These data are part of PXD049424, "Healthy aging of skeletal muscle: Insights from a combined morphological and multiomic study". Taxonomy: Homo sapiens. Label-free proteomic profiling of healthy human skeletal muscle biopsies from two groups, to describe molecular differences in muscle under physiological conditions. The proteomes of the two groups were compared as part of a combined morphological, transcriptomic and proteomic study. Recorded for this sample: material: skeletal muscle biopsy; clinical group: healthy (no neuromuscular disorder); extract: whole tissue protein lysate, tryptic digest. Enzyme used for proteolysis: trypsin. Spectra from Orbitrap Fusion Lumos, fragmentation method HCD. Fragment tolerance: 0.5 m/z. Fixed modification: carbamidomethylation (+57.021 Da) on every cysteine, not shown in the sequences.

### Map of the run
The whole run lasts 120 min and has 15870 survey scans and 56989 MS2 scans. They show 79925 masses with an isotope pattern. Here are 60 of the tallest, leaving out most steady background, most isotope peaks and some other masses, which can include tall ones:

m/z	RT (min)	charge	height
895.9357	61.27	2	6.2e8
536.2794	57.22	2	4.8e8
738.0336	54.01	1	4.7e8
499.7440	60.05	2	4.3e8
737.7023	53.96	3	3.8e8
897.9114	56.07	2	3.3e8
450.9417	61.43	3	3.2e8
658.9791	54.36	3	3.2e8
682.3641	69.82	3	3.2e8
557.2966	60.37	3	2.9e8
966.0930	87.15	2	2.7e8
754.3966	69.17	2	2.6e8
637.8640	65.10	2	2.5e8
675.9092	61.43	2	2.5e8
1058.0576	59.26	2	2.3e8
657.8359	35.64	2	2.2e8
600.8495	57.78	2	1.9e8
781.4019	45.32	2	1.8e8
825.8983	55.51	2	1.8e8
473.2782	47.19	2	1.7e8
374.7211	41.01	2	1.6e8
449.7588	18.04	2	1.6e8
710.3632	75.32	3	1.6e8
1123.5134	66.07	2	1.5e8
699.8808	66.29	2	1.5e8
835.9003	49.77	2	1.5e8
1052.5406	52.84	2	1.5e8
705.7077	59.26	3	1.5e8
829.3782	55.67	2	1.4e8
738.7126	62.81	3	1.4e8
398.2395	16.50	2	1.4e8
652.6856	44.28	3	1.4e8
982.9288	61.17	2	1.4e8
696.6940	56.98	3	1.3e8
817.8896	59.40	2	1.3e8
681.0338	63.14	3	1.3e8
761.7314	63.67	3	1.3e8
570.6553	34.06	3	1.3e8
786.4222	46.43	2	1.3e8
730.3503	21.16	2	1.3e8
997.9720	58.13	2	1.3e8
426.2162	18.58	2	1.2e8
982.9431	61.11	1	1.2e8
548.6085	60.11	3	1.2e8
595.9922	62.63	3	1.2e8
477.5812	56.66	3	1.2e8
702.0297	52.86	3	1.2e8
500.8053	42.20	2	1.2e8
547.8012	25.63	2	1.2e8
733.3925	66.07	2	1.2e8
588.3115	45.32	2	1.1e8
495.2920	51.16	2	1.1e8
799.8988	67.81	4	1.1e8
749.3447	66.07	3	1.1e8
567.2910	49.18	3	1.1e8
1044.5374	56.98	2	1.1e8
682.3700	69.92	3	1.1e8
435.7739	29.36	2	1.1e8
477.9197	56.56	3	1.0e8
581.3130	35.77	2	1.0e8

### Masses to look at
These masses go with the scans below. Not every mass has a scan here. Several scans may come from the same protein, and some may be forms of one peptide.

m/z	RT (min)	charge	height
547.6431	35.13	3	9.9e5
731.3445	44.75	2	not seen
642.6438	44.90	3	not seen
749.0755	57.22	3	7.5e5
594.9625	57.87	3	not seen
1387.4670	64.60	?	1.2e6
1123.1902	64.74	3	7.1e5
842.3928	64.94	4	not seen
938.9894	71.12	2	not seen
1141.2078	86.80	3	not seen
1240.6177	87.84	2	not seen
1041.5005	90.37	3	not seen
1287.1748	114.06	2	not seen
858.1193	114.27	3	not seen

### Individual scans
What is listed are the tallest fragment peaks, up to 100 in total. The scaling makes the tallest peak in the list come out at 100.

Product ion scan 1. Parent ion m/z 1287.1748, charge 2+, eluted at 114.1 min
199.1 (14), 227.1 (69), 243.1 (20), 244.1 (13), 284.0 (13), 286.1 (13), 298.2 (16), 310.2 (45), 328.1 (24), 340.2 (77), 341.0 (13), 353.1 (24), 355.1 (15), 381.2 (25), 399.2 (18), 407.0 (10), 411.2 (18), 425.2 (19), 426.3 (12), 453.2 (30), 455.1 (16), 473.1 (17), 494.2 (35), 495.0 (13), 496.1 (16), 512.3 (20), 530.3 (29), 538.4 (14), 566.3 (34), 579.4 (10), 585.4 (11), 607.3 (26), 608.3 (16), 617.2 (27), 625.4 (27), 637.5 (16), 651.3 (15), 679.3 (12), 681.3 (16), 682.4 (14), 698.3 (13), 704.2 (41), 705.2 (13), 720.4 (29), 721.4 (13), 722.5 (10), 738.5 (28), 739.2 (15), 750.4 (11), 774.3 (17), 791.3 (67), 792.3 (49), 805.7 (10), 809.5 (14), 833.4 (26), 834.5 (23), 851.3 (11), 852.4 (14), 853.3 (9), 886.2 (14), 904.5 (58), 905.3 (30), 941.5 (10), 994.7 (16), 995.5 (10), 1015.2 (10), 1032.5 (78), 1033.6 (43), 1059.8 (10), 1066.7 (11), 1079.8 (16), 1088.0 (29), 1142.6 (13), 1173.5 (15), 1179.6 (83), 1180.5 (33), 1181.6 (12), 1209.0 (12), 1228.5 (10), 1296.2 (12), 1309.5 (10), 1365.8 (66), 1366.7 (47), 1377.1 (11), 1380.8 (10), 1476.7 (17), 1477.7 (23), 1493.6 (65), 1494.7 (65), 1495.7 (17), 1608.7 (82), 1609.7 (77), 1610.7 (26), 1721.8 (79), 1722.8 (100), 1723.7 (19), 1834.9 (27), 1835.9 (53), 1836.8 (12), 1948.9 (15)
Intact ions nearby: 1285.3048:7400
Peak identities: y_4 at 473.1 | y_5 at 530.3 | y_6 at 617.2 | y_7 at 704.2 | y_8 at 791.3 | y_9 at 904.5 | y_10 at 1032.5 | y_11 at 1179.6 | y_12 at 1365.8 | y_13 at 1493.6 | y_14 at 1608.7 | y_15 at 1721.8 | y_16 at 1834.9 | y_21++ at 1173.5 | b_2 at 227.1 | b_3 at 328.1 | b_4 at 399.2 | b_6 at 625.4 | b_7 at 738.5 | b_10 at 1079.8 | y_5-H2O at 512.3 | y_8-NH3 at 774.3 | y_13-NH3 at 1476.7 | b_3-H2O at 310.2 | b_4-H2O at 381.2 | b_6-H2O at 607.3 | b_7-H2O at 720.4 | b_8-H2O at 833.4 | a_2 at 199.1 | y_7 isotope at 705.2 | b_7-H2O isotope at 721.4 | y_9 isotope at 905.3 | y_10 isotope at 1033.6 | y_11 isotope at 1180.5 | y_12 isotope at 1366.7 | y_13 isotope at 1494.7 | y_14 isotope at 1609.7 | y_15 isotope at 1722.8
Candidate peptides:
1. LLTAPELILDQWFQLSSSGPNSR with an M+1 precursor, probability 55%
2. LLTAPELILDQ[Deamidated]WFQLSSSGPNSR, probability 25%
3. LLTAPELILDQWFQ[Deamidated]LSSSGPNSR, probability 10%
Protein: Extended synaptotagmin-1 (ESYT1, Q9BSJ8)

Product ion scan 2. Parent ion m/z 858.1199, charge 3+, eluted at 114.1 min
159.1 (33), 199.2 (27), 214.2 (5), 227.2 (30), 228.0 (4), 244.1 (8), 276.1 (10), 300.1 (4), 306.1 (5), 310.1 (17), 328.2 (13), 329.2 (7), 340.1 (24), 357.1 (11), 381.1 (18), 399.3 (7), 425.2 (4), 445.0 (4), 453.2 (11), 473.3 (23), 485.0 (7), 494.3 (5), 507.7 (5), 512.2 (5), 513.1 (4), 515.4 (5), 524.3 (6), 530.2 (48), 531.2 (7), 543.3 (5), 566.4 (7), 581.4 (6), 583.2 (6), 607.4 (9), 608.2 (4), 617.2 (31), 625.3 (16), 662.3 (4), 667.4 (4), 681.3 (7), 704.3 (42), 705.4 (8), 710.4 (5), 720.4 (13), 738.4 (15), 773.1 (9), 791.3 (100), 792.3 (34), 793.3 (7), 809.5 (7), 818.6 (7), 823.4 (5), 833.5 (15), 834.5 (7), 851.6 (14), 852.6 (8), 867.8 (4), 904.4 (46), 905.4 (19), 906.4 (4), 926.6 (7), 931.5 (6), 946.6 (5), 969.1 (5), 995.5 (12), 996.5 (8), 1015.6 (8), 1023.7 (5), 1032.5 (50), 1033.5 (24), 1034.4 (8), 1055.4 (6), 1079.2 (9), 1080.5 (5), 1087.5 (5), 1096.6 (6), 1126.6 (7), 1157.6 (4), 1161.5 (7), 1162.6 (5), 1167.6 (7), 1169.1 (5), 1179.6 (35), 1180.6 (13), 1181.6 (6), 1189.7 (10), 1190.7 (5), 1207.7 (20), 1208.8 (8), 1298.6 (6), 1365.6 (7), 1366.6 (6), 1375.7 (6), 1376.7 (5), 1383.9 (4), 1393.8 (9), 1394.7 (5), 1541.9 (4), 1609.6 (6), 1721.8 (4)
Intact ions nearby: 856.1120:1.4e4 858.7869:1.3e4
Peak identities: y_4 at 473.3 | y_5 at 530.2 | y_6 at 617.2 | y_7 at 704.3 | y_8 at 791.3 | y_9 at 904.4 | y_10 at 1032.5 | y_11 at 1179.6 | y_12 at 1365.6 | y_15 at 1721.8 | y_19++ at 1087.5 | b_2 at 227.2 | b_3 at 328.2 | b_4 at 399.3 | b_6 at 625.3 | b_8 at 851.6 | b_11 at 1207.7 | b_12 at 1393.8 | y_2-H2O at 244.1 | y_5-H2O at 512.2 | b_3-H2O at 310.1 | b_4-H2O at 381.1 | b_6-H2O at 607.4 | b_7-H2O at 720.4 | b_8-H2O at 833.5 | b_9-H2O at 946.6 | b_11-H2O at 1189.7 | a_2 at 199.2 | a_7 at 710.4 | b_7 or y_13-H2O++ at 738.4 | immonium W at 159.1 | y_5 isotope at 531.2 | y_7 isotope at 705.4 | y_8 isotope at 792.3 | b_8-H2O isotope at 834.5 | b_8 isotope at 852.6 | y_9 isotope at 905.4 | y_10 isotope at 1033.5 | y_11 isotope at 1180.6 | b_11 isotope at 1208.8 | y_12 isotope at 1366.6 | b_12 isotope at 1394.7
Candidate peptides:
1. LLTAPELILDQWFQLSSSGPNSR, probability 99%
Protein: Extended synaptotagmin-1 (ESYT1, Q9BSJ8)

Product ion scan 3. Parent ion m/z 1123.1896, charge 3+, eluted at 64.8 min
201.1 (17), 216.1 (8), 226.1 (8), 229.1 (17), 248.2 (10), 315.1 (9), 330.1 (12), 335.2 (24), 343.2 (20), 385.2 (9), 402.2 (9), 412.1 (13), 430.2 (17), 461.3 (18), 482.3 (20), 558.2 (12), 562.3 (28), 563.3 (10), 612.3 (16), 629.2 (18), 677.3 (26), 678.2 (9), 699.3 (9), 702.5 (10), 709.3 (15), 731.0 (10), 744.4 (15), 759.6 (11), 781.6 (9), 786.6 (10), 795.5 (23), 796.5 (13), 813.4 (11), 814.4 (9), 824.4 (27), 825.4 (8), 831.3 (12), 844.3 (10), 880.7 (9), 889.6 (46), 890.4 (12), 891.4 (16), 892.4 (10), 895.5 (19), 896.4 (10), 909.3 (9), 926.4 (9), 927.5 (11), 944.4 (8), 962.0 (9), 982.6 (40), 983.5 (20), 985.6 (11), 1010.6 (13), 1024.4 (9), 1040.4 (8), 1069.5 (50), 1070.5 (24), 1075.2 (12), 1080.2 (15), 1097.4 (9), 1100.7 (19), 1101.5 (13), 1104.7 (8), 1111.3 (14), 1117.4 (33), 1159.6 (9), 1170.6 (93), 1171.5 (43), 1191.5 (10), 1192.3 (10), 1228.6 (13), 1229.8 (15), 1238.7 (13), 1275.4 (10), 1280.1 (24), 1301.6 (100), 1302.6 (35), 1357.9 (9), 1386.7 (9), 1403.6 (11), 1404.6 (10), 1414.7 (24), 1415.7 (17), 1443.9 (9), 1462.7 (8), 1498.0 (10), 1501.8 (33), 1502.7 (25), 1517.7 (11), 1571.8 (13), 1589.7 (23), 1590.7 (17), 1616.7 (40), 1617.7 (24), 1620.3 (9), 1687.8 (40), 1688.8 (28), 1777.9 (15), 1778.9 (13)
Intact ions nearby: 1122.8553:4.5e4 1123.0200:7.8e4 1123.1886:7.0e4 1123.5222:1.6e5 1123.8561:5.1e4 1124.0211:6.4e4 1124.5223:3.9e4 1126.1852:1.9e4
Peak identities: y_2 at 248.2 | y_3 at 335.2 | y_4 at 482.3 | y_6 at 709.3 | y_8 at 985.6 | y_9 at 1100.7 | y_10 at 1228.6 | y_11 at 1357.9 | y_12 at 1517.7 | y_14 at 1777.9 | y_14++ at 889.6 | y_16++ at 982.6 | y_18++ at 1104.7 | y_20++ at 1238.7 | y_25++ at 1498.0 | b_2 at 226.1 | b_4 at 430.2 | b_7 at 744.4 | b_8 at 891.4 | b_10 at 1159.6 | b_12 at 1403.6 | b_12++ at 702.5 | b_14 at 1589.7 | b_14++ at 795.5 | b_15++ at 844.3 | b_20++ at 1191.5 | b_14-H2O++ at 786.6 | b_4-H2O or y_7++ at 412.1 | b_8 isotope at 892.4 | y_9 isotope at 1101.5 | b_12 isotope at 1404.6 | b_14 isotope at 1590.7 | y_14 isotope at 1778.9
Candidate peptides:
1. KPFGNSLFHMEDGEPYCEKDYINLFSTK with an M+1 precursor, probability 90%
Protein: LIM domain-binding protein 3 (LDB3, O75112)

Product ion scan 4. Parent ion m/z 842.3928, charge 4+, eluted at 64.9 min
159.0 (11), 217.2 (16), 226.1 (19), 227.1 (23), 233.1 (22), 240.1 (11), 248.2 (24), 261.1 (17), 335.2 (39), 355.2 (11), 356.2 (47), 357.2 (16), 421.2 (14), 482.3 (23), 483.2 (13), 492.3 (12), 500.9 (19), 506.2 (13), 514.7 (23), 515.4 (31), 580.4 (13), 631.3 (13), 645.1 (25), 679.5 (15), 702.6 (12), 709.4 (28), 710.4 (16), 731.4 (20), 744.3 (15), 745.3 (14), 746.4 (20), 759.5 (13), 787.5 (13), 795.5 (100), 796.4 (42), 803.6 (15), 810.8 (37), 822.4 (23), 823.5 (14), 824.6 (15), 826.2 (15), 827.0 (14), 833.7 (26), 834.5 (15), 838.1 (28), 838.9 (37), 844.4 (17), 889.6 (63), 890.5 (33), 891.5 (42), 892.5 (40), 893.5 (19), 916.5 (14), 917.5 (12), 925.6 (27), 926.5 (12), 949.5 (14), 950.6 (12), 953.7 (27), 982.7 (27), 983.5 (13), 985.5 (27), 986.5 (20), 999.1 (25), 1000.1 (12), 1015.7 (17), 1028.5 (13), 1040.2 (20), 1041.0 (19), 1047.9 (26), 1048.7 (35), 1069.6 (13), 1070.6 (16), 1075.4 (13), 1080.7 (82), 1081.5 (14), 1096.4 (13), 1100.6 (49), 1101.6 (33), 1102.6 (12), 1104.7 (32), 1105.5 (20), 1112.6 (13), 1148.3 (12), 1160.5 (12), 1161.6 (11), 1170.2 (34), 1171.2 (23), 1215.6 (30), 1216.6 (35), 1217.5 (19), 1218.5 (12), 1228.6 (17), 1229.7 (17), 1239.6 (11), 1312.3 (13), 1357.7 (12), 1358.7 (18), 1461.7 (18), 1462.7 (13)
Peak identities: y_2 at 248.2 | y_3 at 335.2 | y_4 at 482.3 | y_6 at 709.4 | y_7 at 822.4 | y_8 at 985.5 | y_9 at 1100.6 | y_10 at 1228.6 | y_11 at 1357.7 | y_11++ at 679.5 | y_12++ at 759.5 | y_14++ at 889.6 | y_16++ at 982.7 | y_17++ at 1040.2 | y_18++ at 1104.7 | y_19++ at 1170.2 | y_21++ at 1312.3 | b_2 at 226.1 | b_6 at 631.3 | b_7 at 744.3 | b_8 at 891.5 | b_9 at 1028.5 | b_10++ at 580.4 | b_11++ at 645.1 | b_12++ at 702.6 | b_14++ at 795.5 | b_16++ at 925.6 | b_3-NH3 at 356.2 | b_16-H2O++ at 916.5 | b_3-H2O or y_6++ at 355.2 | p-H2O++++ at 838.1 | b_3-NH3 isotope at 357.2 | y_6 isotope at 710.4 | y_7 isotope at 823.5 | y_8 isotope at 986.5 | y_9 isotope at 1101.6 | y_10 isotope at 1229.7
Candidate peptides:
1. KPFGNSLFHMEDGEPYCEKDYINLFSTK, probability 99%
Protein: LIM domain-binding protein 3 (LDB3, O75112)

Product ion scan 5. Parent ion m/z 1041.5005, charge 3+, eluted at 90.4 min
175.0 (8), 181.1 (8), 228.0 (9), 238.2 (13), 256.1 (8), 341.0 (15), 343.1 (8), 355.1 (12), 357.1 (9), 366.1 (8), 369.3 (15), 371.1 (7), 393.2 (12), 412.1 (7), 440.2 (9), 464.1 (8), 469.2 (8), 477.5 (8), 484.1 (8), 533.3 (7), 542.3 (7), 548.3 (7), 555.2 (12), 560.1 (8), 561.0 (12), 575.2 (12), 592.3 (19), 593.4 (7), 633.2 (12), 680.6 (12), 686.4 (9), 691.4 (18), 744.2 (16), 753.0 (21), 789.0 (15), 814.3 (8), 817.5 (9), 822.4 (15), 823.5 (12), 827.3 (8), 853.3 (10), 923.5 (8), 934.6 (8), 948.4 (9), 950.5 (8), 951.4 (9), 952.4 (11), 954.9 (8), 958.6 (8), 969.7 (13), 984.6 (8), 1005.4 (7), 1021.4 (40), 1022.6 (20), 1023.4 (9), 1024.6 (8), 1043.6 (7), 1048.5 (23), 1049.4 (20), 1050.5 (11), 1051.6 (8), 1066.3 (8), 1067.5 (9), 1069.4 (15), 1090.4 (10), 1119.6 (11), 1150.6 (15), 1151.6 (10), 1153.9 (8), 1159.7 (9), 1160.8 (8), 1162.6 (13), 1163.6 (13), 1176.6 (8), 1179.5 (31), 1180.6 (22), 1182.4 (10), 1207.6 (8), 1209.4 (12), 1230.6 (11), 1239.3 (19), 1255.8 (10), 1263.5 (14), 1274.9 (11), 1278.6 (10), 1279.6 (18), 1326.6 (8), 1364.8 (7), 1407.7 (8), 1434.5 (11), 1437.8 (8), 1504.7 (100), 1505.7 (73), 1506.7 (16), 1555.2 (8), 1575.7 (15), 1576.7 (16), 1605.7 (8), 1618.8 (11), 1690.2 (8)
Peak identities: y_1 at 175.0 | y_3 at 393.2 | y_4 at 464.1 | y_5 at 592.3 | y_6 at 691.4 | y_7 at 822.4 | y_8 at 950.5 | y_9 at 1021.4 | y_10 at 1150.6 | y_11 at 1278.6 | y_12 at 1407.7 | y_13 at 1504.7 | y_13++ at 753.0 | y_14 at 1575.7 | b_10 at 1048.5 | b_11 at 1179.5 | b_14 at 1434.5 | b_16 at 1618.8 | y_23-H2O++ at 1230.6 | b_23-H2O++ at 1207.6 | y_5 isotope at 593.4 | y_9 isotope at 1022.6 | y_10 isotope at 1151.6 | b_11 isotope at 1180.6 | y_13 isotope at 1505.7 | y_14 isotope at 1576.7
Candidate peptides:
1. LPGFTETAACMPTGLAPEQEAQMVQAAFR, probability 99%
Protein: Carnosine synthase 1 (CARNS1, A5YM72)

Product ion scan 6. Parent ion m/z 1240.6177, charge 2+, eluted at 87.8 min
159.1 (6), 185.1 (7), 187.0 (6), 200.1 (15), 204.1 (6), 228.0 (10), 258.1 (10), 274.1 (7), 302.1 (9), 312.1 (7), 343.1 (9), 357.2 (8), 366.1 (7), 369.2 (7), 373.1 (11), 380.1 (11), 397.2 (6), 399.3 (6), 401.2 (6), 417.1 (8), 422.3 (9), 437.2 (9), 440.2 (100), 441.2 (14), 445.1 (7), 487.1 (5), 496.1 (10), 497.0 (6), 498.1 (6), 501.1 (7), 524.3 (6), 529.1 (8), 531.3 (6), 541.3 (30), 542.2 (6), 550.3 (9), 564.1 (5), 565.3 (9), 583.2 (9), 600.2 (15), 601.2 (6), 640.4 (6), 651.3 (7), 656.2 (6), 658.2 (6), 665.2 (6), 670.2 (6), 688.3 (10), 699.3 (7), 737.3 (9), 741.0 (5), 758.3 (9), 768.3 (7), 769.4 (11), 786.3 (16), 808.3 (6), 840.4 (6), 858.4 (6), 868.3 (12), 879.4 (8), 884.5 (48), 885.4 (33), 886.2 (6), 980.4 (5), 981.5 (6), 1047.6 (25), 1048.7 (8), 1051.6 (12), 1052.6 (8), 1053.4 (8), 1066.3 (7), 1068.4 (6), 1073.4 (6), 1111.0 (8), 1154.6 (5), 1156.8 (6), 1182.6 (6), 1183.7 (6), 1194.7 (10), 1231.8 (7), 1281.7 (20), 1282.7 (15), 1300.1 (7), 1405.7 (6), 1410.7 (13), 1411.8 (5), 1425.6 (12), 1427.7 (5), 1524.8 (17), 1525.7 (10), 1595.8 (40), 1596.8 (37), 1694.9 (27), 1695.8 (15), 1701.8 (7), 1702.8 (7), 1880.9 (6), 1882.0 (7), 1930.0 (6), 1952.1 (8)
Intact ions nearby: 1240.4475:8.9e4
Peak identities: y_4 at 440.2 | y_5 at 541.3 | y_6 at 688.3 | y_8 at 884.5 | y_9 at 1047.6 | y_10 at 1194.7 | y_11 at 1281.7 | y_12 at 1410.7 | y_13 at 1524.8 | y_14 at 1595.8 | y_15 at 1694.9 | y_16 at 1880.9 | y_17 at 1952.1 | y_21++ at 1183.7 | b_2 at 228.0 | b_5 at 529.1 | b_6 at 600.2 | b_7 at 786.3 | y_4-H2O at 422.3 | y_5-NH3 at 524.3 | b_6-NH3 at 583.2 | b_7-H2O at 768.3 | b_8-NH3 at 868.3 | b_10-NH3 at 1053.4 | b_11-NH3 at 1182.6 | a_2 at 200.1 | a_7 at 758.3 | b_3 or y_3 at 343.1 | y_7-H2O or b_7-NH3 at 769.4 | p-H2O++ at 1231.8 | immonium W at 159.1 | y_4 isotope at 441.2 | y_5 isotope at 542.2 | b_6 isotope at 601.2 | y_9 isotope at 1048.7 | y_11 isotope at 1282.7 | y_12 isotope at 1411.8 | y_13 isotope at 1525.7 | y_14 isotope at 1596.8 | y_15 isotope at 1695.8 | y_16 isotope at 1882.0
Candidate peptides:
1. NIDGEAWVANESFYPVFTPPVK, probability 90%
Protein: AMP deaminase 1 (AMPD1, P23109)

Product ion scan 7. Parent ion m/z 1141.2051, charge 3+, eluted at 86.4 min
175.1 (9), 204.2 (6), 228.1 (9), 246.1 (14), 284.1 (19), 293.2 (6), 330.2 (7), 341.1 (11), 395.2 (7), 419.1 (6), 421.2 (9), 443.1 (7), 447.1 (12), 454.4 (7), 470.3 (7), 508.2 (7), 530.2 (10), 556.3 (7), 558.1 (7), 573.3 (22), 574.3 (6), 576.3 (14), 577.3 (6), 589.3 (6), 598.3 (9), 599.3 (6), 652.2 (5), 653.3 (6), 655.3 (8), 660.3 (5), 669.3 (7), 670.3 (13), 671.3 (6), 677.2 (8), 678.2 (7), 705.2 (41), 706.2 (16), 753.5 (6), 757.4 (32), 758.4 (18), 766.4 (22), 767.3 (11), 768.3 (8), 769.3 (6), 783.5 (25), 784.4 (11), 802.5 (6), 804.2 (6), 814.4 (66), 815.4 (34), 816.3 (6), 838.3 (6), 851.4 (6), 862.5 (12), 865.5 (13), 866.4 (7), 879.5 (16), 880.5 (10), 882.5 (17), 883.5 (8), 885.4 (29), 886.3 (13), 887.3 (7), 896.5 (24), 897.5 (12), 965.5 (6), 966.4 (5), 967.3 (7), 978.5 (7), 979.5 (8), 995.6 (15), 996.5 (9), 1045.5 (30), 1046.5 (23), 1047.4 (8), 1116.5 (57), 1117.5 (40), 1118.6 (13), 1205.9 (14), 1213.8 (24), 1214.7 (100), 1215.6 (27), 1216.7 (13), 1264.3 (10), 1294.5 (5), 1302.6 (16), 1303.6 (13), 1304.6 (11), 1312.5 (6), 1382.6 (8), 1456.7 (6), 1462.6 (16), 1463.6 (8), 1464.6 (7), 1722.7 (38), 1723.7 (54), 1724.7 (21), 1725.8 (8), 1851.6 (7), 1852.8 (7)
Peak identities: y_1 at 175.1 | y_2 at 246.1 | y_5 at 573.3 | y_6 at 660.3 | y_7 at 757.4 | y_8 at 814.4 | y_9 at 885.4 | y_10 at 1045.5 | y_11 at 1116.5 | y_12 at 1215.6 | y_13 at 1302.6 | y_14 at 1462.6 | y_16 at 1722.7 | y_22++ at 1213.8 | b_2 at 228.1 | b_3 at 341.1 | b_4 at 454.4 | b_7 at 783.5 | b_8 at 896.5 | b_9 at 995.6 | y_5-NH3 at 556.3 | b_7-NH3 at 766.4 | b_8-NH3 at 879.5 | b_9-NH3 at 978.5 | y_5 isotope at 574.3 | y_7 isotope at 758.4 | b_7-NH3 isotope at 767.3 | b_7 isotope at 784.4 | y_8 isotope at 815.4 | b_8-NH3 isotope at 880.5 | y_9 isotope at 886.3 | b_8 isotope at 897.5 | b_9 isotope at 996.5 | y_10 isotope at 1046.5 | y_11 isotope at 1117.5 | y_12 isotope at 1216.7 | y_13 isotope at 1303.6 | y_14 isotope at 1463.6
Candidate peptides:
1. LNLLEEALVPGEYEEPYCSVACAGPSPTEAR, probability 99%
Protein: Carnosine synthase 1 (CARNS1, A5YM72)

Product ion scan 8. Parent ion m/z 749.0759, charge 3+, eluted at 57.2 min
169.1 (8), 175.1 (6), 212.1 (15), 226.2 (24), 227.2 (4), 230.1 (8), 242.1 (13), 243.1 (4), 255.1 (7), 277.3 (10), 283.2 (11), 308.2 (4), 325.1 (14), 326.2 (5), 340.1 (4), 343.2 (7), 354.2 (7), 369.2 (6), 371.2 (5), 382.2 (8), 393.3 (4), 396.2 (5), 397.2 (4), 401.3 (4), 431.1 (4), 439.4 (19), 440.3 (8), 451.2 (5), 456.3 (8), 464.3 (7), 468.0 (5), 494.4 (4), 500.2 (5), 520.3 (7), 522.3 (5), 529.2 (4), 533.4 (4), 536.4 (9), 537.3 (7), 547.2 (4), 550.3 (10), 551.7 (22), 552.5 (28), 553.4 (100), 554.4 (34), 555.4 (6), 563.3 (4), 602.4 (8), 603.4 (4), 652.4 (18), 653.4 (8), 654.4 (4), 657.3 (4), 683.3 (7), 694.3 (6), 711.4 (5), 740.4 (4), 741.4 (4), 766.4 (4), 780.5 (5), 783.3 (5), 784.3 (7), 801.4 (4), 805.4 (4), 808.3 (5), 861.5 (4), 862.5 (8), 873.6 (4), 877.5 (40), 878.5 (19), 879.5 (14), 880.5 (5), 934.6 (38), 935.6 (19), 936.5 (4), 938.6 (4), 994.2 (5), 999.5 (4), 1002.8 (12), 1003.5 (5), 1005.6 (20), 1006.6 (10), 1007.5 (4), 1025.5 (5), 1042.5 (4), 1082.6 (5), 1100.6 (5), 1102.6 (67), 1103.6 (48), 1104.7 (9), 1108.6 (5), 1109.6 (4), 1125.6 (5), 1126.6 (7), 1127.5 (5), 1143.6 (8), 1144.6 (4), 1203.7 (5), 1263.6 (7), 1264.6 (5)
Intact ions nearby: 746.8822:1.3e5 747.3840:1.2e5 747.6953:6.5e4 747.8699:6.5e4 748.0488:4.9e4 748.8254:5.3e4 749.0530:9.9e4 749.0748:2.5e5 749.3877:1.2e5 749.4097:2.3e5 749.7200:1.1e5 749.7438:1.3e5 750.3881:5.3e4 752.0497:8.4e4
Peak identities: y_1 at 175.1 | y_4 at 456.3 | y_5 at 553.4 | y_5++ at 277.3 | y_6 at 652.4 | y_7 at 780.5 | y_8 at 877.5 | y_8++ at 439.4 | y_9 at 934.6 | y_10 at 1005.6 | y_11 at 1102.6 | y_11++ at 551.7 | y_12 at 1203.7 | b_2 at 230.1 | b_3 at 343.2 | b_7 at 711.4 | b_10 at 1042.5 | b_11 at 1143.6 | y_5-NH3 at 536.4 | b_2-H2O at 212.1 | b_3-H2O at 325.1 | b_9-H2O at 861.5 | b_9-NH3 at 862.5 | b_10-NH3 at 1025.5 | b_11-H2O at 1125.6 | y_5 isotope at 554.4 | y_6 isotope at 653.4 | y_8 isotope at 878.5 | y_9 isotope at 935.6 | y_10 isotope at 1006.6 | y_11 isotope at 1103.6 | b_11 isotope at 1144.6
Candidate peptides:
1. QTLPR[Deamidated]GGPAYTPAGPQVPPLAR, probability 90%
Protein: LIM domain-binding protein 3 (LDB3, O75112)

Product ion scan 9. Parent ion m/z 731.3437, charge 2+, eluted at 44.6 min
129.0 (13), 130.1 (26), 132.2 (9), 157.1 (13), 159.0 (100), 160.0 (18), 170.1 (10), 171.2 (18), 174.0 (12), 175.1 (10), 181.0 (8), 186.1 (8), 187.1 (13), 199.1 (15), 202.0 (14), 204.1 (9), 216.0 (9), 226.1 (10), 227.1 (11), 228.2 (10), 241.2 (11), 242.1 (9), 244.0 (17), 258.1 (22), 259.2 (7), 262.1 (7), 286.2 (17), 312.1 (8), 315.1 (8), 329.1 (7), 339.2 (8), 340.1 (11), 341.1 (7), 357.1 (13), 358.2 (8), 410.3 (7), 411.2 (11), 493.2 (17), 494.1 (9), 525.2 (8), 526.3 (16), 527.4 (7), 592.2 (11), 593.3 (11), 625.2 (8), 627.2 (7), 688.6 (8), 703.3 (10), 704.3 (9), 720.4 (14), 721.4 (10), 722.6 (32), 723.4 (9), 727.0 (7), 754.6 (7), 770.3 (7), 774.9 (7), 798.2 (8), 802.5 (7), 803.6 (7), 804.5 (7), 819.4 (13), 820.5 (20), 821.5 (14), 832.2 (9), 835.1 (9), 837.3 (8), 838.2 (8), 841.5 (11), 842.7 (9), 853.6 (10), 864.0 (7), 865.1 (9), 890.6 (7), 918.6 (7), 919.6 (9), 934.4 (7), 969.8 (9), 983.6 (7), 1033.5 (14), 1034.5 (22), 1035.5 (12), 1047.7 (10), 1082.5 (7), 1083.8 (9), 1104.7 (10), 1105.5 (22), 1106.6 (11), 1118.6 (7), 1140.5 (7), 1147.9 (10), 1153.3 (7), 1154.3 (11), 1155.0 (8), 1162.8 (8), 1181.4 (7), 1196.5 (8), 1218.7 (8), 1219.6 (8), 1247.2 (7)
Peak identities: y_2 at 204.1 | y_4 at 493.2 | y_5 at 592.2 | y_7 at 820.5 | y_8 at 919.6 | y_9 at 1034.5 | y_10 at 1105.5 | y_11 at 1218.7 | b_2 at 244.0 | b_3 at 357.1 | y_1-H2O at 129.0 | y_1-NH3 at 130.1 | y_2-H2O at 186.1 | y_2-NH3 at 187.1 | y_6-H2O at 703.3 | b_2-H2O at 226.1 | b_2-NH3 at 227.1 | b_3-H2O at 339.2 | b_3-NH3 at 340.1 | b_4-H2O at 410.3 | b_4-NH3 at 411.2 | b_5-H2O at 525.2 | b_5-NH3 at 526.3 | b_6-NH3 at 625.2 | a_2 at 216.0 | a_3 at 329.1 | p-H2O++ at 722.6 | b_5-NH3 isotope at 527.4 | y_9 isotope at 1035.5 | y_10 isotope at 1106.6
Candidate peptides:
1. QDLADVVQ[Deamidated]VCEGK, probability 80%
Protein: Cytoplasmic dynein 1 heavy chain 1 (DYNC1H1, Q14204), if the peptide is right

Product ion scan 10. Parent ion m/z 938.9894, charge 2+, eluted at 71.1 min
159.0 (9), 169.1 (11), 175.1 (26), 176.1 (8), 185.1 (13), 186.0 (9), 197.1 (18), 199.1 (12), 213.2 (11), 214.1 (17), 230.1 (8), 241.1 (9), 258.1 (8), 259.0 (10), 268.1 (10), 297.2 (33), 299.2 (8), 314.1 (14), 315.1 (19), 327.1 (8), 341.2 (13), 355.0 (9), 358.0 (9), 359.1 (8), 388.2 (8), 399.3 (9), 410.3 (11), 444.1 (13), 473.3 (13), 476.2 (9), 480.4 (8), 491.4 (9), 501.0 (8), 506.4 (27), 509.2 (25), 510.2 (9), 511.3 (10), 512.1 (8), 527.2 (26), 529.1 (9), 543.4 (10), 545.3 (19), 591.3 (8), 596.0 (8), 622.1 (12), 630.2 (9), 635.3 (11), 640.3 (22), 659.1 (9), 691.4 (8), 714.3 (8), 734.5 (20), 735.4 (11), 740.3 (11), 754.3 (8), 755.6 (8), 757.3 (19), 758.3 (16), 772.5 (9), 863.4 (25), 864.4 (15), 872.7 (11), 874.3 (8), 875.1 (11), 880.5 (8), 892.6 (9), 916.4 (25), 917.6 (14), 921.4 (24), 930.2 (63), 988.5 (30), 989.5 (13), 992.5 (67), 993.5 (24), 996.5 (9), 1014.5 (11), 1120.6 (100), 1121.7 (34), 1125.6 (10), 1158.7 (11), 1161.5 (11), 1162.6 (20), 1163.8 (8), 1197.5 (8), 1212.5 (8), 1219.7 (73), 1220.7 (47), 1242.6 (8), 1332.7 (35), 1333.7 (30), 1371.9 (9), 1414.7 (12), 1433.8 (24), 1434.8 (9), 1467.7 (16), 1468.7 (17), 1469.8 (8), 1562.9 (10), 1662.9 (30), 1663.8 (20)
Peak identities: y_1 at 175.1 | y_4 at 506.4 | y_5 at 635.3 | y_6 at 734.5 | y_7 at 863.4 | y_8 at 992.5 | y_9 at 1120.6 | y_10 at 1219.7 | y_11 at 1332.7 | y_12 at 1433.8 | y_13 at 1562.9 | b_3 at 315.1 | b_4 at 444.1 | b_5 at 545.3 | b_7 at 757.3 | b_9 at 1014.5 | b_11 at 1242.6 | b_2-H2O at 169.1 | b_3-H2O at 297.2 | b_5-H2O at 527.2 | b_6-H2O at 640.3 | b_7-NH3 at 740.3 | b_9-H2O at 996.5 | b_10-H2O at 1125.6 | a_2 at 159.0 | a_13 at 1414.7 | p-H2O++ at 930.2 | y_6 isotope at 735.4 | y_7 isotope at 864.4 | y_8 isotope at 993.5 | y_9 isotope at 1121.7 | y_10 isotope at 1220.7 | y_11 isotope at 1333.7 | y_12 isotope at 1434.8
Candidate peptides:
1. EGQETLVKEEVEAFLR, probability 99%
Protein: Carnosine synthase 1 (CARNS1, A5YM72)

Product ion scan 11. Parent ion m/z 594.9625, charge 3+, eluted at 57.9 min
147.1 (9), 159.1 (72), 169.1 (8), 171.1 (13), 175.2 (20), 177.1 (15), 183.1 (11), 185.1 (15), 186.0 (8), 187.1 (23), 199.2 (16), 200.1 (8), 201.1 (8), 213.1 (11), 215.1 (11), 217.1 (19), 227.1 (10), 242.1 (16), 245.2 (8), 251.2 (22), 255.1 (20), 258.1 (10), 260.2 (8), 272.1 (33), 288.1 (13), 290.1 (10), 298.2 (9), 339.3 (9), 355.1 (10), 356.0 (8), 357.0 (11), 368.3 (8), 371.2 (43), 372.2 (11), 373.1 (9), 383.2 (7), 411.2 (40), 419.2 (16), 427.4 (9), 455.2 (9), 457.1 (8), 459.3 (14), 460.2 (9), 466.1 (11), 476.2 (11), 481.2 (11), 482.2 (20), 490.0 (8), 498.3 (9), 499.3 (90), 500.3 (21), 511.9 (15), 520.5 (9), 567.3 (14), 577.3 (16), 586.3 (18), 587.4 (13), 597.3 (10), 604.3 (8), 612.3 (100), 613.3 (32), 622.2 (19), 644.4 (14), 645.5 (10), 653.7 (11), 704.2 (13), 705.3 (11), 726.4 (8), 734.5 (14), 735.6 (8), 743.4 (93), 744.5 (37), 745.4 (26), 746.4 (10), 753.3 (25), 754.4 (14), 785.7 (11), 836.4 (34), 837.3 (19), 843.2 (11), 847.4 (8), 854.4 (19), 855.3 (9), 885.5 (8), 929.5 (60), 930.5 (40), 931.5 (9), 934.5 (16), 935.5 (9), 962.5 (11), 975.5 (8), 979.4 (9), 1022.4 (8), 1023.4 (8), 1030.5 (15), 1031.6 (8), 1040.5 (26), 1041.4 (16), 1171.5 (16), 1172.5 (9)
Peak identities: y_1 at 175.2 | y_2 at 272.1 | y_3 at 371.2 | y_4 at 499.3 | y_5 at 612.3 | y_6 at 743.4 | y_7 at 929.5 | y_8 at 1030.5 | b_2 at 251.2 | b_3 at 411.2 | b_5 at 622.2 | b_6 at 753.3 | b_7 at 854.4 | b_8 at 1040.5 | b_9 at 1171.5 | b_9++ at 586.3 | y_4-H2O at 481.2 | y_6-NH3 at 726.4 | b_5-H2O at 604.3 | b_7-H2O at 836.4 | b_8-H2O at 1022.4 | a_3 at 383.2 | y_2-NH3 or b_4++ at 255.1 | immonium W at 159.1 | y_3 isotope at 372.2 | y_4 isotope at 500.3 | y_5 isotope at 613.3 | y_6 isotope at 744.5 | b_6 isotope at 754.4 | b_7-H2O isotope at 837.3 | b_7 isotope at 855.3 | y_7 isotope at 930.5 | y_8 isotope at 1031.6 | b_8 isotope at 1041.4 | b_9 isotope at 1172.5
Candidate peptides:
1. IHCPNMTWMIQVPR, probability 90%
Protein: AMP deaminase 1 (AMPD1, P23109)

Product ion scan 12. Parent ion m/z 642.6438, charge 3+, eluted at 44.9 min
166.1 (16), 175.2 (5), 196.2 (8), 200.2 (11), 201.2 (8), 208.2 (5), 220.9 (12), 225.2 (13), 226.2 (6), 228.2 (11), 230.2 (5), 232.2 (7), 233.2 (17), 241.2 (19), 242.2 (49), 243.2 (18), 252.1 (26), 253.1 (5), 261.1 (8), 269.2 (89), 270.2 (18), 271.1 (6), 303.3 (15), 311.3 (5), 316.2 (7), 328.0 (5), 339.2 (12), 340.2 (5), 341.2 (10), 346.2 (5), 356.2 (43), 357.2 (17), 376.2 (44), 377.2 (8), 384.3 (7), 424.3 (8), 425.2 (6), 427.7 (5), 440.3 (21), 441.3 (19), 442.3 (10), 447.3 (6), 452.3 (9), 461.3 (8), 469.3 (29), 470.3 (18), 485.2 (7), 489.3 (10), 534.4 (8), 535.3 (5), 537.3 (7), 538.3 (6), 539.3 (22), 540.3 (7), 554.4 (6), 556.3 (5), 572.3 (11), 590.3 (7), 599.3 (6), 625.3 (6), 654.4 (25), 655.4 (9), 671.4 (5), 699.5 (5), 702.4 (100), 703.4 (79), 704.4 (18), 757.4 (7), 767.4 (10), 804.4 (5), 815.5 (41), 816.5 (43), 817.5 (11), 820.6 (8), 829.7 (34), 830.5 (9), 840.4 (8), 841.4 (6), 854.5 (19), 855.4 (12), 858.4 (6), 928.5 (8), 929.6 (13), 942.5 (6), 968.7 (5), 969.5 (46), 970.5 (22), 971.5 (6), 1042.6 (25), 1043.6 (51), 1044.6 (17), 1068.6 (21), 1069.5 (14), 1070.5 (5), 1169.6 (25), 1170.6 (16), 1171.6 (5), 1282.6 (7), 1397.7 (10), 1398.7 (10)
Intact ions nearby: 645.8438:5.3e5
Peak identities: y_1 at 175.2 | y_2 at 232.2 | y_3 at 303.3 | y_4 at 440.3 | y_5 at 539.3 | y_6 at 654.4 | y_7 at 767.4 | y_7++ at 384.3 | y_8 at 854.5 | y_8++ at 427.7 | y_9 at 969.5 | y_9++ at 485.2 | y_10 at 1068.6 | y_11 at 1169.6 | y_12 at 1282.6 | y_13 at 1397.7 | y_13++ at 699.5 | y_15++ at 829.7 | b_2 at 269.2 | b_6 at 757.4 | b_7 at 858.4 | b_7-H2O at 840.4 | a_2 at 241.2 | y_5 isotope at 540.3 | y_6 isotope at 655.4 | y_8 isotope at 855.4 | y_9 isotope at 970.5 | y_10 isotope at 1069.5 | y_11 isotope at 1170.6 | y_13 isotope at 1398.7
Candidate peptides:
1. MHPYDLTVDSLDVHAGR, probability 99%
Protein: AMP deaminase 1 (AMPD1, P23109)

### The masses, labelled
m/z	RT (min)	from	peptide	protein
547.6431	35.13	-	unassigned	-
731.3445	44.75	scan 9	QDLADVVQ[Deamidated]VCEGK (uncertain)	DYNC1H1, if the peptide is right
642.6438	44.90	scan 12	MHPYDLTVDSLDVHAGR	AMPD1
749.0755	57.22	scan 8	QTLPR[Deamidated]GGPAYTPAGPQVPPLAR	LDB3
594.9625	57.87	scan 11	IHCPNMTWMIQVPR	AMPD1
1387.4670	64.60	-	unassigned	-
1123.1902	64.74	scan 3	KPFGNSLFHMEDGEPYCEKDYINLFSTK with an M+1 precursor	LDB3
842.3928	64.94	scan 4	KPFGNSLFHMEDGEPYCEKDYINLFSTK	LDB3
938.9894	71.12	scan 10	EGQETLVKEEVEAFLR	CARNS1
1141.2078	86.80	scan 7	LNLLEEALVPGEYEEPYCSVACAGPSPTEAR	CARNS1
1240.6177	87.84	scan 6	NIDGEAWVANESFYPVFTPPVK	AMPD1
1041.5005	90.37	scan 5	LPGFTETAACMPTGLAPEQEAQMVQAAFR	CARNS1
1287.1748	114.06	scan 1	LLTAPELILDQWFQLSSSGPNSR with an M+1 precursor (modification uncertain)	ESYT1
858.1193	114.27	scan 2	LLTAPELILDQWFQLSSSGPNSR	ESYT1

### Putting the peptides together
- Scans 3, 4 and 8: 2 peptides of LIM domain-binding protein 3 (LDB3, O75112). These scans cover residues 512-533 and 641-668 of its 727 residues.
- Scans 5, 7 and 10: 3 peptides of Carnosine synthase 1 (CARNS1, A5YM72). These scans cover residues 137-152, 634-662 and 770-800 of its 827 residues.
- Scans 6, 11 and 12: 3 peptides of AMP deaminase 1 (AMPD1, P23109). These scans cover residues 168-189, 350-366 and 448-461 of its 747 residues.